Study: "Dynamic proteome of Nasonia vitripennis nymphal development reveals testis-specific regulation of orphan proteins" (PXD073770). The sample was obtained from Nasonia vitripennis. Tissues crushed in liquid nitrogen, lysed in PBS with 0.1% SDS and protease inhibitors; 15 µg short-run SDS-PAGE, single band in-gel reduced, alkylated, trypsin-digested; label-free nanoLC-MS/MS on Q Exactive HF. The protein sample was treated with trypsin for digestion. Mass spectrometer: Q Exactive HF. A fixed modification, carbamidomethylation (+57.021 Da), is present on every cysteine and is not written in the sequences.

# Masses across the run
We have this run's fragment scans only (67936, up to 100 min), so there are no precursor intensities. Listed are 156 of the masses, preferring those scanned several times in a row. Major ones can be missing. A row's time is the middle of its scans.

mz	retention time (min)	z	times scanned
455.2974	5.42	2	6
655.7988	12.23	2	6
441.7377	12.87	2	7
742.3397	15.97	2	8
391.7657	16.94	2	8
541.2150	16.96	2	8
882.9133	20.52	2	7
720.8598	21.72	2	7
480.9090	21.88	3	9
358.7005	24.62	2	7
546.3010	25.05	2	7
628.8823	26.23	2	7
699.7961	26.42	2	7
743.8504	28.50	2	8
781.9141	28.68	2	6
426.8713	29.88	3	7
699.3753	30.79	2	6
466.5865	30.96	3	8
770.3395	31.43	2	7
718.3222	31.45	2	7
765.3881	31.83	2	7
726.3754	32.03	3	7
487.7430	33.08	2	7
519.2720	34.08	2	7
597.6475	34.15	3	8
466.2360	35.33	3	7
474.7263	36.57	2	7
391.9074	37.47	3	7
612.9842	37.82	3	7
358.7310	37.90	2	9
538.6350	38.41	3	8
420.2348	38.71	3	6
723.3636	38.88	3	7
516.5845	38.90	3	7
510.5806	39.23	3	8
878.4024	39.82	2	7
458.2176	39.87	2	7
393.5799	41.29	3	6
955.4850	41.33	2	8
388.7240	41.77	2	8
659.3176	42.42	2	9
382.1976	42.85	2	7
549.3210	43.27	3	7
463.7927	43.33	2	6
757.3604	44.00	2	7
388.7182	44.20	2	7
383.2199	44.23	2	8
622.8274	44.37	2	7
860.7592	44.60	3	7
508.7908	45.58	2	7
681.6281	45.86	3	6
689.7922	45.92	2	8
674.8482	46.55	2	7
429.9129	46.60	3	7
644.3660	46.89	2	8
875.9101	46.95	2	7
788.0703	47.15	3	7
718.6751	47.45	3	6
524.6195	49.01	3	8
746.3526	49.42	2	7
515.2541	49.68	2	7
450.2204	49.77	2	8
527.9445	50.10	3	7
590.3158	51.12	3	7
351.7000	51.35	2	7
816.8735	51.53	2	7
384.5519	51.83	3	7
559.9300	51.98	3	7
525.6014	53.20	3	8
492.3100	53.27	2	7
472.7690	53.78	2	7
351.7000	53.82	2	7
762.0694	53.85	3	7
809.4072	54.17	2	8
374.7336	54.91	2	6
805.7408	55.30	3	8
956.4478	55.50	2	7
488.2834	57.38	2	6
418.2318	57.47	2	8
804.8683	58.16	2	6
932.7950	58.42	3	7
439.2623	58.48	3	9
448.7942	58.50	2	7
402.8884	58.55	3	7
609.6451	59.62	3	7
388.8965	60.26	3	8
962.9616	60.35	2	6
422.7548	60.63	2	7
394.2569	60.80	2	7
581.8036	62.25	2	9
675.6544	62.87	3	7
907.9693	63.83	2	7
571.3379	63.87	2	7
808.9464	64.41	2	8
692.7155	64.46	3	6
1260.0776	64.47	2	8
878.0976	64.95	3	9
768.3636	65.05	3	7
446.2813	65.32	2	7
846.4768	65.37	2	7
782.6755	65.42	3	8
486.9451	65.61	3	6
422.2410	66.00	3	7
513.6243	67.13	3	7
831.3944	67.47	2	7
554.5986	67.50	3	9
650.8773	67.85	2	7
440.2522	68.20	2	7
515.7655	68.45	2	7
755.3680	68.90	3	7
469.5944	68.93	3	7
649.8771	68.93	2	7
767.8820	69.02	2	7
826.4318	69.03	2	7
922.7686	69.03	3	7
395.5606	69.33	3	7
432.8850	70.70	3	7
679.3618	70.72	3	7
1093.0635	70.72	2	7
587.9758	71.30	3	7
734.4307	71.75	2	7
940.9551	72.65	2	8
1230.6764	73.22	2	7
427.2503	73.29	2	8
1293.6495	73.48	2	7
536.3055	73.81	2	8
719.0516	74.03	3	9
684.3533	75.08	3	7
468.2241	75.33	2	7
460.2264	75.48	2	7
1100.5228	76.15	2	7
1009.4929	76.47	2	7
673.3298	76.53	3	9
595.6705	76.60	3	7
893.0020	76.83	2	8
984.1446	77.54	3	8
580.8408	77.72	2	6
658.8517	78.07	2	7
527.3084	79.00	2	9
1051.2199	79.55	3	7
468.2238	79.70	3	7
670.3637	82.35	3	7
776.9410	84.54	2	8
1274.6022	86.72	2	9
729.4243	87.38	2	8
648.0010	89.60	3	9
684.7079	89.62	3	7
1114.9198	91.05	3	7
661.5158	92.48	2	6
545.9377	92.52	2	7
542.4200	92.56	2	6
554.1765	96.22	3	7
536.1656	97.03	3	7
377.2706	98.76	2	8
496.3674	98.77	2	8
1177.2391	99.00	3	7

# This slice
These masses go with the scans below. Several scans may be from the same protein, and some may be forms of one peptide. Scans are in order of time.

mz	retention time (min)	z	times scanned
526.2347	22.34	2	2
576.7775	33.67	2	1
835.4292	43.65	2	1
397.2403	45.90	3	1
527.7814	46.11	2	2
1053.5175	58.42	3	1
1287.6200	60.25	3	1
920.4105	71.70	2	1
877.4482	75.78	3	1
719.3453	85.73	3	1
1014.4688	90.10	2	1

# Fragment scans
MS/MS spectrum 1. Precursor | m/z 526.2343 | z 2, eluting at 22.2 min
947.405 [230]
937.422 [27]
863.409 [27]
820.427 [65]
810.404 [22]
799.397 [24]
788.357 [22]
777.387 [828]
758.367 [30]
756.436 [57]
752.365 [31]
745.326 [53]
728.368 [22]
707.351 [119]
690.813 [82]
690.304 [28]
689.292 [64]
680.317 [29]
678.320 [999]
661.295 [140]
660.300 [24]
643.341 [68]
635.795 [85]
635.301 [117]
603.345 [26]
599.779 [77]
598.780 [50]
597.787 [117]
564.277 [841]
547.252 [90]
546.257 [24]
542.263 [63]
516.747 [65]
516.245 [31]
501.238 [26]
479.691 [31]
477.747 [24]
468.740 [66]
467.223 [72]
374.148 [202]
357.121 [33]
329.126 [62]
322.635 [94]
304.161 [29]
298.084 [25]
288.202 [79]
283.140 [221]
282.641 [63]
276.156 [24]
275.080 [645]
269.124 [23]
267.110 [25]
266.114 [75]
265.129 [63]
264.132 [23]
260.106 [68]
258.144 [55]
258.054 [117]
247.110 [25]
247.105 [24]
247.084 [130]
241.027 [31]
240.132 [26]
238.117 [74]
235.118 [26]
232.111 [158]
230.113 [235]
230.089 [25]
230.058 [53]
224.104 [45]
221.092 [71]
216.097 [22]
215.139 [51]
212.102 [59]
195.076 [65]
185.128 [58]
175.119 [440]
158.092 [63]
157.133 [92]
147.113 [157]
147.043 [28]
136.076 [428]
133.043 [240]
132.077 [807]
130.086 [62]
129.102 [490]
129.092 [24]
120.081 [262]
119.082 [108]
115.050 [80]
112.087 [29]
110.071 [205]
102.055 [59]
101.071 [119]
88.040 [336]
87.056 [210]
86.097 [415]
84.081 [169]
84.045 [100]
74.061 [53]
Suggested sequence: NCVNPYER
Estimated probability: 0.99
Protein: Transporter (100123418, A0A7M7G994)
Annotation: 678.320 [y5], 564.277 [y4], 777.387 [y6], 275.080 [b2], 175.119 [y1], 136.076 [Imm-Y], 133.043 [Imm-C(cam)], 87.056 [a1], 374.148 [b3], 232.111 [internal CV-CO], 661.295 [y5-NH3], 247.084 [a2], 258.054 [b2-NH3], 84.045 [Imm-E-H2O], 547.252 [y4-NH3], 467.223 [y3], 260.106 [internal CV], 158.092 [y1-NH3], 282.641 [y4++], 102.055 [Imm-E], 212.102 [internal NP], 357.121 [b3-NH3], 112.087 [Imm-R-NH3], 304.161 [y2], 937.422 [y7]

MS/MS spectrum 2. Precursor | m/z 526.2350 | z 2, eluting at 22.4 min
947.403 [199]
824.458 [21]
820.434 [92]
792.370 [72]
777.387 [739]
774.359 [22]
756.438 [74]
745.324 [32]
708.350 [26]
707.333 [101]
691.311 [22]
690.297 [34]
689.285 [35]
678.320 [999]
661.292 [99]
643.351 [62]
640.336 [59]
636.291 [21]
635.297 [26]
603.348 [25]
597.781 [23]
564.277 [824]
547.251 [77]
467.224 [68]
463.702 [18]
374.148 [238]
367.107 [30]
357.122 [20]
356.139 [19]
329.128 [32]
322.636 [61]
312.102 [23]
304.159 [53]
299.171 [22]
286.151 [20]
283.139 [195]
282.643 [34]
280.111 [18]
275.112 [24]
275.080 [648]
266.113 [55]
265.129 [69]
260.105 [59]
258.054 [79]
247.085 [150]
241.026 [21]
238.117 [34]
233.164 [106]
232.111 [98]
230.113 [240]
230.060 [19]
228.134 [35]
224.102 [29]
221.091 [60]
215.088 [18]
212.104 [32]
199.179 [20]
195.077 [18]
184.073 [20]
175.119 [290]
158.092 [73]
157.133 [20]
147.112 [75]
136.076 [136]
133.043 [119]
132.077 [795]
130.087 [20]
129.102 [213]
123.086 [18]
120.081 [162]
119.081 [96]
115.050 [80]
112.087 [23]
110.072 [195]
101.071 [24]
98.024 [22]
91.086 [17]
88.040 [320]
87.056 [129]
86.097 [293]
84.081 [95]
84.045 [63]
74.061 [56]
Same precursor as scan 1 and at about the same time. The peaks in common include that scan's b3, y1, y2, y3, y4, y4++, y5 and y6.
Suggested sequence: NCVNPYER
Estimated probability: 0.99
Protein: Transporter (100123418, A0A7M7G994)
Annotation: 678.320 [y5], 564.277 [y4], 777.387 [y6], 275.080 [b2], 175.119 [y1], 374.148 [b3], 247.085 [a2], 136.076 [Imm-Y], 87.056 [a1], 133.043 [Imm-C(cam)], 661.292 [y5-NH3], 232.111 [internal CV-CO], 258.054 [b2-NH3], 547.251 [y4-NH3], 158.092 [y1-NH3], 467.224 [y3], 84.045 [Imm-E-H2O], 260.105 [internal CV], 304.159 [y2], 282.643 [y4++], 212.104 [internal NP], 112.087 [Imm-R-NH3], 357.122 [b3-NH3], 286.151 [y2-H2O], 356.139 [b3-H2O]

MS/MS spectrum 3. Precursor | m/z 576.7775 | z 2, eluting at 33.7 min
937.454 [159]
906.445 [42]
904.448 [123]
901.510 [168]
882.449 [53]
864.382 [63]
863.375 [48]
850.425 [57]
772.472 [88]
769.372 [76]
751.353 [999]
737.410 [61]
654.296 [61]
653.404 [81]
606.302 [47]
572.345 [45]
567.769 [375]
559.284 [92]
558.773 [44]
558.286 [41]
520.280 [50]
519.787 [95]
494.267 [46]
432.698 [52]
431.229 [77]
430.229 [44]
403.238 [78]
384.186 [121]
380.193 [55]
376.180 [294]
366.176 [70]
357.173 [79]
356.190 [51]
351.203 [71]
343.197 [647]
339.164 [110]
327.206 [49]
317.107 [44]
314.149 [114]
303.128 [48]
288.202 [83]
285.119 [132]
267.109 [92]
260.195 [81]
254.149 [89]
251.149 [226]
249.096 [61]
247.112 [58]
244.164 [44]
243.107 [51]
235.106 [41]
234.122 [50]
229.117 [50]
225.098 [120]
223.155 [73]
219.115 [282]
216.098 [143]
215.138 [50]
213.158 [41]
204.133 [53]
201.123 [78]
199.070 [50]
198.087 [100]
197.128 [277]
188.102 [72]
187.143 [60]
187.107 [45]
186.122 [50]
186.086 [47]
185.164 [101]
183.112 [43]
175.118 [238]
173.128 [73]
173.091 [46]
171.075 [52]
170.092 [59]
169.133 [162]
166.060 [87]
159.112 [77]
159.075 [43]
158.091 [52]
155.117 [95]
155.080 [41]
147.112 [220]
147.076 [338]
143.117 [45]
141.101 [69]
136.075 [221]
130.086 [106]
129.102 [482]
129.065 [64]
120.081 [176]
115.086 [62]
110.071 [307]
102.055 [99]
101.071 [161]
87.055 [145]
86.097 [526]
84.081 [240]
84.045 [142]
Suggested sequence: QSSVPCTAFR
Estimated probability: 0.99
Protein: ER-bound oxygenase mpaB/mpaB'/Rubber oxygenase catalytic domain-containing protein (A0A7M7TDZ6)
Annotation: 751.353 [y6], 567.769 [prec-H2O++], 376.180 [y6++], 175.118 [y1], 120.081 [Imm-F], 101.071 [a1], 937.454 [y8], 216.098 [b2], 84.045 [Imm-Q-NH3], 285.119 [b3-H2O], 384.186 [b4-H2O], 198.087 [b2-H2O], 188.102 [a2], 654.296 [y5], 850.425 [y7], 158.091 [y1-NH3], 199.070 [b2-NH3], 303.128 [b3], 494.267 [y4]

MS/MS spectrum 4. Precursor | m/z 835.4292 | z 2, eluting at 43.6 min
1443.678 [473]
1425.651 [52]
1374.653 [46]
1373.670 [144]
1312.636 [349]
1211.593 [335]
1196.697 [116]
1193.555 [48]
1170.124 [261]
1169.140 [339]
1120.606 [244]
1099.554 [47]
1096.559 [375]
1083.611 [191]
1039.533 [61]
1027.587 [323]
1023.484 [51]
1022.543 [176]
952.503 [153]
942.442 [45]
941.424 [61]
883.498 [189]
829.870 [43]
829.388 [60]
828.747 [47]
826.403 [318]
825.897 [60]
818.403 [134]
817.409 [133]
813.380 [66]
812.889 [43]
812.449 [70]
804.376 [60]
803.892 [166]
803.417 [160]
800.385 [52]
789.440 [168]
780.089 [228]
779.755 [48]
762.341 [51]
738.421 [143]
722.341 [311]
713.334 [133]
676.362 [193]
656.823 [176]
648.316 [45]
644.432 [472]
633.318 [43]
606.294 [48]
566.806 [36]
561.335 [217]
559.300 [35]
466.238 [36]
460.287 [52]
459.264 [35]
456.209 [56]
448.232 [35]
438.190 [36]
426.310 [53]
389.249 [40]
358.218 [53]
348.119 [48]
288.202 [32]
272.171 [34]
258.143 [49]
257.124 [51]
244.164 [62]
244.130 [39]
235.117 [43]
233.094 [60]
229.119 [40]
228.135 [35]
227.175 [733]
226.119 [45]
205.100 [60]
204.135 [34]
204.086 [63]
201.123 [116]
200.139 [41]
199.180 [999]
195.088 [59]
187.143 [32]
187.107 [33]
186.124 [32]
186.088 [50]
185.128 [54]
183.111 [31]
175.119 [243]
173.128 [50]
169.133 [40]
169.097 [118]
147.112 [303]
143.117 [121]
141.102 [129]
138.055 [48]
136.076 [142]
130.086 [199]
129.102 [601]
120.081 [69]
Suggested sequence: LIMTDGSYIDTANKK
Estimated probability: 0.99
Protein: ER-bound oxygenase mpaB/mpaB'/Rubber oxygenase catalytic domain-containing protein (A0A7M7TDZ6)
Annotation: 199.180 [a2], 227.175 [b2], 129.102 [y1-H2O], 1443.678 [y13], 1096.559 [y10], 1312.636 [y12], 1211.593 [y11], 722.341 [y13++], 147.112 [y1], 561.335 [y5], 130.086 [y1-NH3], 676.362 [y6], 656.823 [y12++], 789.440 [y7], 952.503 [y8], 136.076 [Imm-Y], 713.334 [y13-H2O++], 201.123 [internal ID-CO], 1039.533 [y9], 205.100 [internal MT-CO], 233.094 [internal MT], 358.218 [b3], 1425.651 [y13-H2O], 460.287 [y4], 186.088 [internal AN], 606.294 [y11++], 648.316 [y12-NH3++], 229.119 [internal ID], 389.249 [y3], 459.264 [b4]

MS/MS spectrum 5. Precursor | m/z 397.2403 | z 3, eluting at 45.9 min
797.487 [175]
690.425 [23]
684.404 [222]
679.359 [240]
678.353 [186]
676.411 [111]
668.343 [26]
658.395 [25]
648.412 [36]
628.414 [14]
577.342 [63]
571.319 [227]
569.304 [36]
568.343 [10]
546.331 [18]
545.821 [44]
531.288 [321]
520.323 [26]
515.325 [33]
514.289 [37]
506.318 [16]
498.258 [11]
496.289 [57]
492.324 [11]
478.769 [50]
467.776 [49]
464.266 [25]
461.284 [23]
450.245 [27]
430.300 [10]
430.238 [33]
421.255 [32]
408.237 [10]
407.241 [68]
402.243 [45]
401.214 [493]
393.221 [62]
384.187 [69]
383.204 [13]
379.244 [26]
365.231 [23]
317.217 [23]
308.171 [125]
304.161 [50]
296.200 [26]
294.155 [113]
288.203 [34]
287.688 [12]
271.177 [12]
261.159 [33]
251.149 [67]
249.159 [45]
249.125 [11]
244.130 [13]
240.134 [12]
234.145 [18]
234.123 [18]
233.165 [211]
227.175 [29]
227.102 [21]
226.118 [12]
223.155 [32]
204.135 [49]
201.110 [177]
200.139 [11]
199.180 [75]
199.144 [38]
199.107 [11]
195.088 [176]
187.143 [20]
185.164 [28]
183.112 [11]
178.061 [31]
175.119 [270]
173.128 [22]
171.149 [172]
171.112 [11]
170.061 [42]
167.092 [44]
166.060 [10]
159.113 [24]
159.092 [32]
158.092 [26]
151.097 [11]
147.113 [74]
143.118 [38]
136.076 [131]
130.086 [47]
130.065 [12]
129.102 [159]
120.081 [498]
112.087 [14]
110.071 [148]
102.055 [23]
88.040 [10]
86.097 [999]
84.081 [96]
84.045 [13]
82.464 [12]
Suggested sequence: VVGHLLGIPER
Estimated probability: 0.99
Protein: ER-bound oxygenase mpaB/mpaB'/Rubber oxygenase catalytic domain-containing protein (A0A7M7TDZ6)
Annotation: 86.097 [Imm-L/I], 401.214 [y3], 175.119 [y1], 571.319 [y5], 684.404 [y6], 201.110 [y3++], 195.088 [internal GH], 797.487 [y7], 171.149 [a2], 110.071 [Imm-H], 308.171 [internal GHL], 294.155 [internal VGH], 676.411 [b7], 199.180 [internal LL-CO], 384.187 [y3-NH3], 407.241 [internal VGHL], 251.149 [internal HL], 393.221 [b4], 496.289 [y9++], 304.161 [y2], 467.776 [y8++], 167.092 [internal GH-CO], 545.821 [y10++], 143.118 [internal LG-CO], 199.144 [b2], 421.255 [internal GHLL], 223.155 [internal HL-CO], 227.175 [internal LL], 158.092 [y1-NH3], 365.231 [a4], 102.055 [Imm-E], 227.102 [internal PE], 112.087 [Imm-R-NH3], 84.045 [Imm-E-H2O], 383.204 [y3-H2O], 199.107 [internal PE-CO], 171.112 [internal LG]

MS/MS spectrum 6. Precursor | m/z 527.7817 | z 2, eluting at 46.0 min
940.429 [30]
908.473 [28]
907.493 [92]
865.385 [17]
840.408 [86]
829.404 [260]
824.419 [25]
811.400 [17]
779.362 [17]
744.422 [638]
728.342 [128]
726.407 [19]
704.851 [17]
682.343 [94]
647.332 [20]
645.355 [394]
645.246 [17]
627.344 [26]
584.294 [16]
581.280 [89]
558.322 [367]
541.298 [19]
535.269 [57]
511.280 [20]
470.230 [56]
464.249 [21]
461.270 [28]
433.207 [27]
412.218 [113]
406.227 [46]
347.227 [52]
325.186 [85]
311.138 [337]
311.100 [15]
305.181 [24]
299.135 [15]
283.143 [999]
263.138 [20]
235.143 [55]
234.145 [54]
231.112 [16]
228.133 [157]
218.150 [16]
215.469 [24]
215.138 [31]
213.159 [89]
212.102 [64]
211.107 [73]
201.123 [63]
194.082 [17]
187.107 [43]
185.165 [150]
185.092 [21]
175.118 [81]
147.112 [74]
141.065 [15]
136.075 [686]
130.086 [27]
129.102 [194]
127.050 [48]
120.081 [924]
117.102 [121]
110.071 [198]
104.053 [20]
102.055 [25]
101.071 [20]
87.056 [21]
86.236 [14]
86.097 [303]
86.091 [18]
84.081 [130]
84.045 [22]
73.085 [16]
Suggested sequence: FYVSPNLSK
Estimated probability: 0.99
Protein: Transporter (100123418, A0A7M7G994)
Annotation: 283.143 [a2], 120.081 [Imm-F], 136.075 [Imm-Y], 744.422 [y7], 645.355 [y6], 558.322 [y5], 311.138 [b2], 86.097 [Imm-L/I], 129.102 [y1-H2O], 84.081 [Imm-K-NH3], 412.218 [internal SPNL], 907.493 [y8], 325.186 [internal PNL], 147.112 [y1], 212.102 [internal PN], 201.123 [internal LS], 235.143 [internal YV-CO], 234.145 [y2], 347.227 [y3], 187.107 [internal VS], 461.270 [y4], 130.086 [y1-NH3], 627.344 [y6-H2O], 185.092 [internal SP], 87.056 [Imm-N], 263.138 [internal YV], 541.298 [y5-NH3], 726.407 [y7-H2O], 299.135 [internal SPN]
Looks chimeric with: VQFFETSAK [z=2] - 218.150 [y2], 228.133 [b2], 305.181 [y3], 406.227 [y4], 535.269 [y5], 682.343 [y6], 829.404 [y7]

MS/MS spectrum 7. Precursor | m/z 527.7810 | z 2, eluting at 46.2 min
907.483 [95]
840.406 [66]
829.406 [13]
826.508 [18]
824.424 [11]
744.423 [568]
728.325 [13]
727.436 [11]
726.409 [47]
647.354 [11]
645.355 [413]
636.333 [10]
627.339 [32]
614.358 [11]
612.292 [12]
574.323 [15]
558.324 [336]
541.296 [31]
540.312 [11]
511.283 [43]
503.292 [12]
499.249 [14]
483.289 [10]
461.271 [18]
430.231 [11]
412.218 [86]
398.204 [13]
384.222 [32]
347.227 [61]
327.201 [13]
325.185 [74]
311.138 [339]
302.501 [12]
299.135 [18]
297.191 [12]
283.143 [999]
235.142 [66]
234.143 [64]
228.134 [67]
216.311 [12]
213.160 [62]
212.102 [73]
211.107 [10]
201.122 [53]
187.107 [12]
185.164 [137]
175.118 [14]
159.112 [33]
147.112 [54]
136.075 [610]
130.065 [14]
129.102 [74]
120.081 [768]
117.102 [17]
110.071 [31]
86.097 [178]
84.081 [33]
Same precursor as scan 6 and at about the same time. Recurring here: scan 6's y1, y2, y3, y4, y5, y6, y7 and y8.
Suggested sequence: FYVSPNLSK
Estimated probability: 0.99
Protein: Transporter (100123418, A0A7M7G994)
Annotation: 283.143 [a2], 120.081 [Imm-F], 136.075 [Imm-Y], 744.423 [y7], 645.355 [y6], 311.138 [b2], 558.324 [y5], 86.097 [Imm-L/I], 907.483 [y8], 412.218 [internal SPNL], 325.185 [internal PNL], 129.102 [y1-H2O], 212.102 [internal PN], 228.134 [internal NL], 234.143 [y2], 347.227 [y3], 147.112 [y1], 201.122 [internal LS], 726.409 [y7-H2O], 159.112 [internal VS-CO], 84.081 [Imm-K-NH3], 627.339 [y6-H2O], 541.296 [y5-NH3], 461.271 [y4], 299.135 [internal SPN], 398.204 [internal VSPN], 187.107 [internal VS], 540.312 [y5-H2O]

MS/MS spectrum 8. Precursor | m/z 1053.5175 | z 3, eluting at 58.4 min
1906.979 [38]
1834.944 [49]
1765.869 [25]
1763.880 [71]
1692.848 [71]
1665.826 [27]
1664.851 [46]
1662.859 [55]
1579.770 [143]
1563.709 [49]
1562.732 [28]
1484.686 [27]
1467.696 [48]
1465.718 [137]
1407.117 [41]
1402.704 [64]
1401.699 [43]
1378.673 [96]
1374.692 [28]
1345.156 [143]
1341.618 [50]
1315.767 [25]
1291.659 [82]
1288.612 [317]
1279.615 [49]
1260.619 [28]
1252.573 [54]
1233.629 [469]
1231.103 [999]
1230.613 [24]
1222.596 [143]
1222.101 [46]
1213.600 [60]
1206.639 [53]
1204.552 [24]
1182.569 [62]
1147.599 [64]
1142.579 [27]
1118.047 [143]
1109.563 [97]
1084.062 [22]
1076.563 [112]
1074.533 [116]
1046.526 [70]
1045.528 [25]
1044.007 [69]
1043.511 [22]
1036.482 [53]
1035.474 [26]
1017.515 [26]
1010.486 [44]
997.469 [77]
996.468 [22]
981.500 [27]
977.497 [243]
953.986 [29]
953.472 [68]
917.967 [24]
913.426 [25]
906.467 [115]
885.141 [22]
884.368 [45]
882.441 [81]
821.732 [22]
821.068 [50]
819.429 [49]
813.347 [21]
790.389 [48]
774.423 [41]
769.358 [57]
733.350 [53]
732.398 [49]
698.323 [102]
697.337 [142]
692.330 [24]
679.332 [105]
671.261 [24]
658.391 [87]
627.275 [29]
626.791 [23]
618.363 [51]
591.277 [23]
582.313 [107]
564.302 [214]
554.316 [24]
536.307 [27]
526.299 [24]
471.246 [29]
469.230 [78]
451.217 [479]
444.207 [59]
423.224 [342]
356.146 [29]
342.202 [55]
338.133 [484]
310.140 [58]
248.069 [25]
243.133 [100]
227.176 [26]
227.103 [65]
Suggested sequence: EPELLDPESGGGAAAALNSSGSAVASSNGATNKK picked at isotope +1
Estimated probability: 0.99
Protein: Transporter (100123418, A0A7M7G994)
Annotation: 1231.103 [y28++], 338.133 [b3-H2O], 451.217 [b4-H2O], 1288.612 [y29++], 977.497 [y10], 564.302 [b5-H2O], 1118.047 [y26++], 1222.596 [y28-NH3++], 1345.156 [y30++], 1579.770 [y17], 697.337 [b6], 1465.718 [y16], 1074.533 [y25++], 906.467 [y9], 1076.563 [y11], 582.313 [b5], 679.332 [b6-H2O], 243.133 [internal EL], 1378.673 [y15], 1291.659 [y14], 882.441 [y19++], 469.230 [b4], 1763.880 [y19], 1692.848 [y18], 953.472 [y21++], 227.103 [b2], 1147.599 [y12], 1182.569 [y27++], 342.202 [internal LLD], 1252.573 [b13], 618.363 [y6], 732.398 [y7], 819.429 [y8], 1834.944 [y20], 1279.615 [y29-H2O++], 790.389 [y17++], 1222.101 [y28-H2O++], 1010.486 [b9], 1401.699 [y31++], 471.246 [internal ELLD], 356.146 [b3], 1562.732 [y17-NH3], 1017.515 [y23++], 227.176 [internal LL], 554.316 [a5], 917.967 [y20++]

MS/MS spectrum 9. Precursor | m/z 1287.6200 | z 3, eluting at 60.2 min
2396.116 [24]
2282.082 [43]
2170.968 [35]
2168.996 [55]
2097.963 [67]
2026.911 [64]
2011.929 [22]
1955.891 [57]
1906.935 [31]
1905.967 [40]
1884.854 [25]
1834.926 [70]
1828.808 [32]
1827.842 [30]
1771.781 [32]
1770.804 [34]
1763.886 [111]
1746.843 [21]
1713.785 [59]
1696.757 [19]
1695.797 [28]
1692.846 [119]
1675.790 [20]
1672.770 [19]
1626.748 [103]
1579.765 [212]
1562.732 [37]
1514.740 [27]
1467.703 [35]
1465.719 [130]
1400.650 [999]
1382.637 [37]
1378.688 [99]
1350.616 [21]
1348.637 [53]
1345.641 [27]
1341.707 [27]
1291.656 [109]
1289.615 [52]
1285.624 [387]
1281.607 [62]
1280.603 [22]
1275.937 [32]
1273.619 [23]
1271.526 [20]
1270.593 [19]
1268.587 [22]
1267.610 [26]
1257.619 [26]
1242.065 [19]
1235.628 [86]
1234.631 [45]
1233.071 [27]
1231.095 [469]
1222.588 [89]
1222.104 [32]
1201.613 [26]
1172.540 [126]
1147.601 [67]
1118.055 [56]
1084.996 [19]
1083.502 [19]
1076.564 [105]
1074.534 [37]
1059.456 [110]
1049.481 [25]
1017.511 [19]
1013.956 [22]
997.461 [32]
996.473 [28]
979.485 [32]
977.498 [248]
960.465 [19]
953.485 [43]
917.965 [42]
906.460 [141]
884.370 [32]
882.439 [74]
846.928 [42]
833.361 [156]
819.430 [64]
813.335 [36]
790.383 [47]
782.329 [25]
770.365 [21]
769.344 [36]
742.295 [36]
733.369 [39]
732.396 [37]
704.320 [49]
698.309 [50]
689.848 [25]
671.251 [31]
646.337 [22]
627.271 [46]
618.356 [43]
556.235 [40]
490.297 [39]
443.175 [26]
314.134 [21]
Suggested sequence: [Acetyl]-SETTSREPELLDPESGGGAAAALNSSGSAVASSNGATNKK
Estimated probability: 0.99
Protein: Transporter (100123418, A0A7M7G994)
Annotation: 1400.650 [b12], 1231.095 [y28++], 1285.624 [b11], 977.498 [y10], 1579.765 [y17], 833.361 [b7], 906.460 [y9], 1465.719 [y16], 1172.540 [b10], 1692.846 [y18], 1763.886 [y19], 1059.456 [b9], 1291.656 [y14], 1076.564 [y11], 1626.748 [b14], 1378.688 [y15], 1222.588 [y28-NH3++], 882.439 [y19++], 1834.926 [y20], 1147.601 [y12], 2097.963 [b21], 2026.911 [b20], 819.430 [y8], 1281.607 [prec-H2O+++], 1713.785 [b15], 1955.891 [b19], 1118.055 [y26++], 2168.996 [b22], 704.320 [b6], 790.383 [y17++], 1234.631 [y13], 618.356 [y6], 953.485 [y21++], 2282.082 [b23], 846.928 [y18++], 917.965 [y20++], 1905.967 [y21], 733.369 [y16++], 490.297 [y4], 1562.732 [y17-NH3], 1382.637 [b12-H2O], 1074.534 [y25++], 732.396 [y7], 1770.804 [b16], 1514.740 [y33++], 1233.071 [b25-H2O++], 1267.610 [b11-H2O], 443.175 [b4-H2O], 689.848 [y15++], 1049.481 [b21++], 1884.854 [b18], 2396.116 [b24], 646.337 [y14++], 1268.587 [b11-NH3], 1013.956 [b20++], 314.134 [internal PES], 1746.843 [y19-NH3], 1696.757 [b15-NH3], 1084.996 [b22++], 960.465 [y10-NH3], 1017.511 [y23++], 1242.065 [b25++]

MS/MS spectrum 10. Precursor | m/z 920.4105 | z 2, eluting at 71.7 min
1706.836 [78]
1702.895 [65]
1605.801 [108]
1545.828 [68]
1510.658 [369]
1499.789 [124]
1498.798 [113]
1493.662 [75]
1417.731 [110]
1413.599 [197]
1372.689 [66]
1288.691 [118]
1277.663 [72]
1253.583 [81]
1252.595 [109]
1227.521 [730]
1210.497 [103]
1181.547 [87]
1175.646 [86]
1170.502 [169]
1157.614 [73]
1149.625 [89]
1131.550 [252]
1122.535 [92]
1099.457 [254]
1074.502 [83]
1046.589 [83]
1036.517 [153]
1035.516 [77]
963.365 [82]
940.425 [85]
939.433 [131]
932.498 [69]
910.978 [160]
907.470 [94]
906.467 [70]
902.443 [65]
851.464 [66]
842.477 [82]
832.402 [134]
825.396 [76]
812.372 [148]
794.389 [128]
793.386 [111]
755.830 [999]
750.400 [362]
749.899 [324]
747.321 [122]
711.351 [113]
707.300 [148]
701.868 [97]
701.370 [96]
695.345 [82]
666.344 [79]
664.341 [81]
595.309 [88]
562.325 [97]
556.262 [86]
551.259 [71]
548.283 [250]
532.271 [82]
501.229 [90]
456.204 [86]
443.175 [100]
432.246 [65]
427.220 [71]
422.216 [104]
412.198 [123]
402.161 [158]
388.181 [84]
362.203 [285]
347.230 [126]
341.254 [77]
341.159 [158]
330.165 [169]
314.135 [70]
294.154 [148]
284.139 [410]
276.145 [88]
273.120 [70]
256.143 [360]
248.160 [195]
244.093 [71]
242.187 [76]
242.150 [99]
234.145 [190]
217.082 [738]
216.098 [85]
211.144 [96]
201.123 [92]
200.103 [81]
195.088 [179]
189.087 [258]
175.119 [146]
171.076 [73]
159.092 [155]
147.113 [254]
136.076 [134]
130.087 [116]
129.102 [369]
Suggested sequence: SELPWGACNNYWNTK
Estimated probability: 0.99
Protein: Transporter (100123418, A0A7M7G994)
Annotation: 755.830 [y12++], 217.082 [b2], 1227.521 [y10], 284.139 [internal PW], 1510.658 [y12], 129.102 [y1-H2O], 256.143 [internal PW-CO], 362.203 [y3], 189.087 [a2], 1099.457 [y8], 147.113 [y1], 548.283 [y4], 1413.599 [y11], 248.160 [y2], 1170.502 [y9], 330.165 [b3], 341.159 [internal PWG], 159.092 [Imm-W], 707.300 [y11++], 812.372 [y13++], 136.076 [Imm-Y], 939.433 [y7], 412.198 [internal PWGA], 747.321 [y12-NH3++], 130.087 [y1-NH3], 711.351 [y5], 1210.497 [y10-NH3], 211.144 [internal LP], 216.098 [internal NT], 825.396 [y6], 427.220 [b4]

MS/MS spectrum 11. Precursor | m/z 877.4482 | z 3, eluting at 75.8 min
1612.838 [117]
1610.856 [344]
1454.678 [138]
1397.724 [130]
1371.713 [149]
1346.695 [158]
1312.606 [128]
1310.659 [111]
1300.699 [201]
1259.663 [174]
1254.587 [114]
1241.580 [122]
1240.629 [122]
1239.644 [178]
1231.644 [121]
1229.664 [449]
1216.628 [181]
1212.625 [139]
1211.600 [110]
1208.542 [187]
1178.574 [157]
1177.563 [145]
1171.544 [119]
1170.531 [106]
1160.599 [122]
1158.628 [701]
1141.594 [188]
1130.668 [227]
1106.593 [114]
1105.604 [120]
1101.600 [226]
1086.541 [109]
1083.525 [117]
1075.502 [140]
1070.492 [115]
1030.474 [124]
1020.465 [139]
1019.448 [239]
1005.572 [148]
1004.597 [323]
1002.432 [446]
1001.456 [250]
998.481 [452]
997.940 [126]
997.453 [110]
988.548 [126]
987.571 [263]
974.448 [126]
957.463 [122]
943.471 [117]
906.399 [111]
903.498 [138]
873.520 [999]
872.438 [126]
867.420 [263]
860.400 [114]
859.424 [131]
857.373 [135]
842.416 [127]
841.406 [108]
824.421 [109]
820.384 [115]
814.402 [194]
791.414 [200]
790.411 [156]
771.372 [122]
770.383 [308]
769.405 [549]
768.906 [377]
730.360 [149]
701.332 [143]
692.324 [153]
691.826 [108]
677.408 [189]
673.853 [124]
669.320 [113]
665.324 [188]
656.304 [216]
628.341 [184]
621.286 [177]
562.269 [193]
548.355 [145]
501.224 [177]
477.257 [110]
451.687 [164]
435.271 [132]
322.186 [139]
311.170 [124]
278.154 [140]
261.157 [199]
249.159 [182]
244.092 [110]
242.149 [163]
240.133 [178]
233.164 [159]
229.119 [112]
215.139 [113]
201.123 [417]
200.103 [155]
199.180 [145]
Suggested sequence: QAEEPNNHVPAAAAAGNNPVELLFR picked at isotope +1
Estimated probability: 0.98
Protein: E3 ubiquitin-protein ligase MARCHF6 (A0A7M7H9S5)
Annotation: 873.520 [y7], 1158.628 [y10], 1229.664 [y11], 1002.432 [b9-NH3], 1610.856 [y16], 987.571 [y8], 1001.456 [b9-H2O], 1019.448 [b9], 1101.600 [y9], 656.304 [b13-H2O++], 1300.699 [y12], 562.269 [internal PNNHV], 677.408 [y5], 1141.594 [y10-NH3], 240.133 [internal PAA], 501.224 [b9-H2O++], 621.286 [b12-NH3++], 451.687 [b8-H2O++], 200.103 [b2], 692.324 [b14-NH3++], 548.355 [y4], 322.186 [y2], 1212.625 [y11-NH3], 1454.678 [b15-NH3], 435.271 [y3], 1312.606 [b13-NH3], 311.170 [internal NPV], 1171.544 [b11-NH3 iso1], 691.826 [b14-H2O++], 1170.531 [b11-NH3]

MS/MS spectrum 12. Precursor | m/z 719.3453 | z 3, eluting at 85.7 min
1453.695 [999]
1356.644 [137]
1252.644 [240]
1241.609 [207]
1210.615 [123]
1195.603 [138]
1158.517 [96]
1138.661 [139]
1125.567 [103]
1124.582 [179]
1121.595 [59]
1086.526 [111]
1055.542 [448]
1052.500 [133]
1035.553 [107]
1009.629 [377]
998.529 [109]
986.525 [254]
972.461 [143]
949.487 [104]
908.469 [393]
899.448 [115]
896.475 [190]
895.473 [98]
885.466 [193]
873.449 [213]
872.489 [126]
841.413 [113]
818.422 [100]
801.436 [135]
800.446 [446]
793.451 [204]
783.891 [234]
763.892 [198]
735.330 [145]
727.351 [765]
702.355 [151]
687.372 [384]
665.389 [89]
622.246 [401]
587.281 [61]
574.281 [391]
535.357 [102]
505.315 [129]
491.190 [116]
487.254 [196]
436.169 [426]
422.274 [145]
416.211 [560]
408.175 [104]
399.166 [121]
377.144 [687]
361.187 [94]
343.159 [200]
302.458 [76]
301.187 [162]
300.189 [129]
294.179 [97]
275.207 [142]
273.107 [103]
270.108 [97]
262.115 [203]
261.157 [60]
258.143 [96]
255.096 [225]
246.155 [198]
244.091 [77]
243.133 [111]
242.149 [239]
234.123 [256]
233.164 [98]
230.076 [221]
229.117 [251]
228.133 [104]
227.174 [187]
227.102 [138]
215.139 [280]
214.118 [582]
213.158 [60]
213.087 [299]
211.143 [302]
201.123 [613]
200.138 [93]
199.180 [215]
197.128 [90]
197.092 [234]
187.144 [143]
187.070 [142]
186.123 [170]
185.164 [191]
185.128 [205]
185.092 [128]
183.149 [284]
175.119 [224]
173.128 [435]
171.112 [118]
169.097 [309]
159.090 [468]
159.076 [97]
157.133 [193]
Suggested sequence: VNFNDLPDWFDEELFKK
Estimated probability: 0.90
Protein: ER-bound oxygenase mpaB/mpaB'/Rubber oxygenase catalytic domain-containing protein (A0A7M7TDZ6)
Annotation: 1453.695 [y11], 727.351 [y11++], 377.144 [internal FND], 214.118 [b2], 159.090 [Imm-W], 1055.542 [y8], 908.469 [y7], 783.891 [y12++], 197.092 [b2-NH3], 1241.609 [y9], 793.451 [y6], 343.159 [internal NDL], 186.123 [a2], 422.274 [y3], 275.207 [y2], 1356.644 [y10], 399.166 [internal PDW], 491.190 [internal NFND], 841.413 [y13++], 535.357 [y4], 361.187 [b3]

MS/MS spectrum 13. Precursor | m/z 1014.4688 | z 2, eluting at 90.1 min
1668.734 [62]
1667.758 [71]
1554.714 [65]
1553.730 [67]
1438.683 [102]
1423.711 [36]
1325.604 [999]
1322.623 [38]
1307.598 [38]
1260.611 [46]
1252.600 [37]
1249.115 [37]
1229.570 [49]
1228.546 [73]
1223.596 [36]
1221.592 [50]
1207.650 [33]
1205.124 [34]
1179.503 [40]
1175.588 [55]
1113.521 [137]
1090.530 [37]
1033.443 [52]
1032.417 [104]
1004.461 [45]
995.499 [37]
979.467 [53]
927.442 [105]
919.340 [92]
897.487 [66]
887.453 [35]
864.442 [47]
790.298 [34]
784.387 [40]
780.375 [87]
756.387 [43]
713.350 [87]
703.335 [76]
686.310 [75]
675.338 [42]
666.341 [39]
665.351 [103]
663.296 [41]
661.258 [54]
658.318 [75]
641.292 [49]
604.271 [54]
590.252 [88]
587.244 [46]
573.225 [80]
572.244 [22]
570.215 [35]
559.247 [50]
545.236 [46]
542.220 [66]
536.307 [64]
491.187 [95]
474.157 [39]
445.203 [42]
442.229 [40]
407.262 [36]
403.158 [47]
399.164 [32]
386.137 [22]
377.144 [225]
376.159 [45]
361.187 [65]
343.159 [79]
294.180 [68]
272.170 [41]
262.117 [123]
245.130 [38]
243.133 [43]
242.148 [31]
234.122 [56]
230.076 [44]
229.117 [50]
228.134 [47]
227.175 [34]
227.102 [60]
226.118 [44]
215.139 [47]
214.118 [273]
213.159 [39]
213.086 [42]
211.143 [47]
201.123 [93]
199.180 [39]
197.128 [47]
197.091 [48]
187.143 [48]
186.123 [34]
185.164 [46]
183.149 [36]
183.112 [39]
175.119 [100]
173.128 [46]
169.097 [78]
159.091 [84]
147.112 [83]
Compared with scan 12, this peptide measures about 128.09 Da lighter. Recurring here: that scan's b2 and b3. Moved by the same mass: scan 12's y2 to 147.112 (y1 here), y3 to 294.180 (y2 here), y4 to 407.262 (y3 here), y6 to 665.351 (y5 here), y7 to 780.375 (y6 here).
Suggested sequence: VNFNDLPDWFDEELFK
Estimated probability: 0.99
Protein: ER-bound oxygenase mpaB/mpaB'/Rubber oxygenase catalytic domain-containing protein (A0A7M7TDZ6)
Annotation: 1325.604 [y10], 214.118 [b2], 377.144 [internal FND], 1113.521 [y8], 262.117 [internal NF], 927.442 [y7], 665.351 [y5], 1438.683 [y11], 491.187 [internal NFND], 201.123 [internal DL-CO], 590.252 [b5], 780.375 [y6], 159.091 [Imm-W], 147.112 [y1], 573.225 [b5-NH3], 343.159 [internal NDL], 703.335 [b6], 686.310 [b6-NH3], 1228.546 [y9], 1667.758 [y13], 294.180 [y2], 1553.730 [y12], 361.187 [b3], 536.307 [y4], 234.122 [internal NF-CO], 661.258 [internal PDWFD], 229.117 [internal DL], 197.091 [b2-NH3], 215.139 [internal EL-CO], 211.143 [internal LP], 376.159 [internal NFN], 230.076 [internal ND], 243.133 [internal EL], 213.086 [internal PD], 663.296 [y10++], 1307.598 [y10-H2O], 407.262 [y3], 183.149 [internal LP-CO], 790.298 [internal PDWFDE], 186.123 [a2], 399.164 [internal PDW], 572.244 [b5-H2O]

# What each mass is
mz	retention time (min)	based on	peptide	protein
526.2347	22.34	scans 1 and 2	NCVNPYER	Transporter (A0A7M7G994)
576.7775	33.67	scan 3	QSSVPCTAFR	ER-bound oxygenase mpaB/mpaB'/Rubber oxygenase catalytic domain-containing protein (A0A7M7TDZ6)
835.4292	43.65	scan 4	LIMTDGSYIDTANKK	ER-bound oxygenase mpaB/mpaB'/Rubber oxygenase catalytic domain-containing protein (A0A7M7TDZ6)
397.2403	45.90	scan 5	VVGHLLGIPER	ER-bound oxygenase mpaB/mpaB'/Rubber oxygenase catalytic domain-containing protein (A0A7M7TDZ6)
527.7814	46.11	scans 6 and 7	FYVSPNLSK	Transporter (A0A7M7G994)
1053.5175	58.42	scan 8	EPELLDPESGGGAAAALNSSGSAVASSNGATNKK picked at isotope +1	Transporter (A0A7M7G994)
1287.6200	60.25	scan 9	[Acetyl]-SETTSREPELLDPESGGGAAAALNSSGSAVASSNGATNKK	Transporter (A0A7M7G994)
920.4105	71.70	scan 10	SELPWGACNNYWNTK	Transporter (A0A7M7G994)
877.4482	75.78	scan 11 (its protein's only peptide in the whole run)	QAEEPNNHVPAAAAAGNNPVELLFR picked at isotope +1	E3 ubiquitin-protein ligase MARCHF6 (A0A7M7H9S5) (rests on one peptide)
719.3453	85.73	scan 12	VNFNDLPDWFDEELFKK	ER-bound oxygenase mpaB/mpaB'/Rubber oxygenase catalytic domain-containing protein (A0A7M7TDZ6)
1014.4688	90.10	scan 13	VNFNDLPDWFDEELFK	ER-bound oxygenase mpaB/mpaB'/Rubber oxygenase catalytic domain-containing protein (A0A7M7TDZ6)

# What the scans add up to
- Scans 1, 2, 6, 7, 8, 9 and 10: 5 peptides of Transporter (100123418, A0A7M7G994). These scans cover residues 2-41, 159-181 and 297-305 of its 621 residues.
- Scans 3, 4, 5, 12 and 13: 5 peptides of ER-bound oxygenase mpaB/mpaB'/Rubber oxygenase catalytic domain-containing protein (A0A7M7TDZ6). These scans cover residues 14-45, 83-92 and 183-193 of its 334 residues.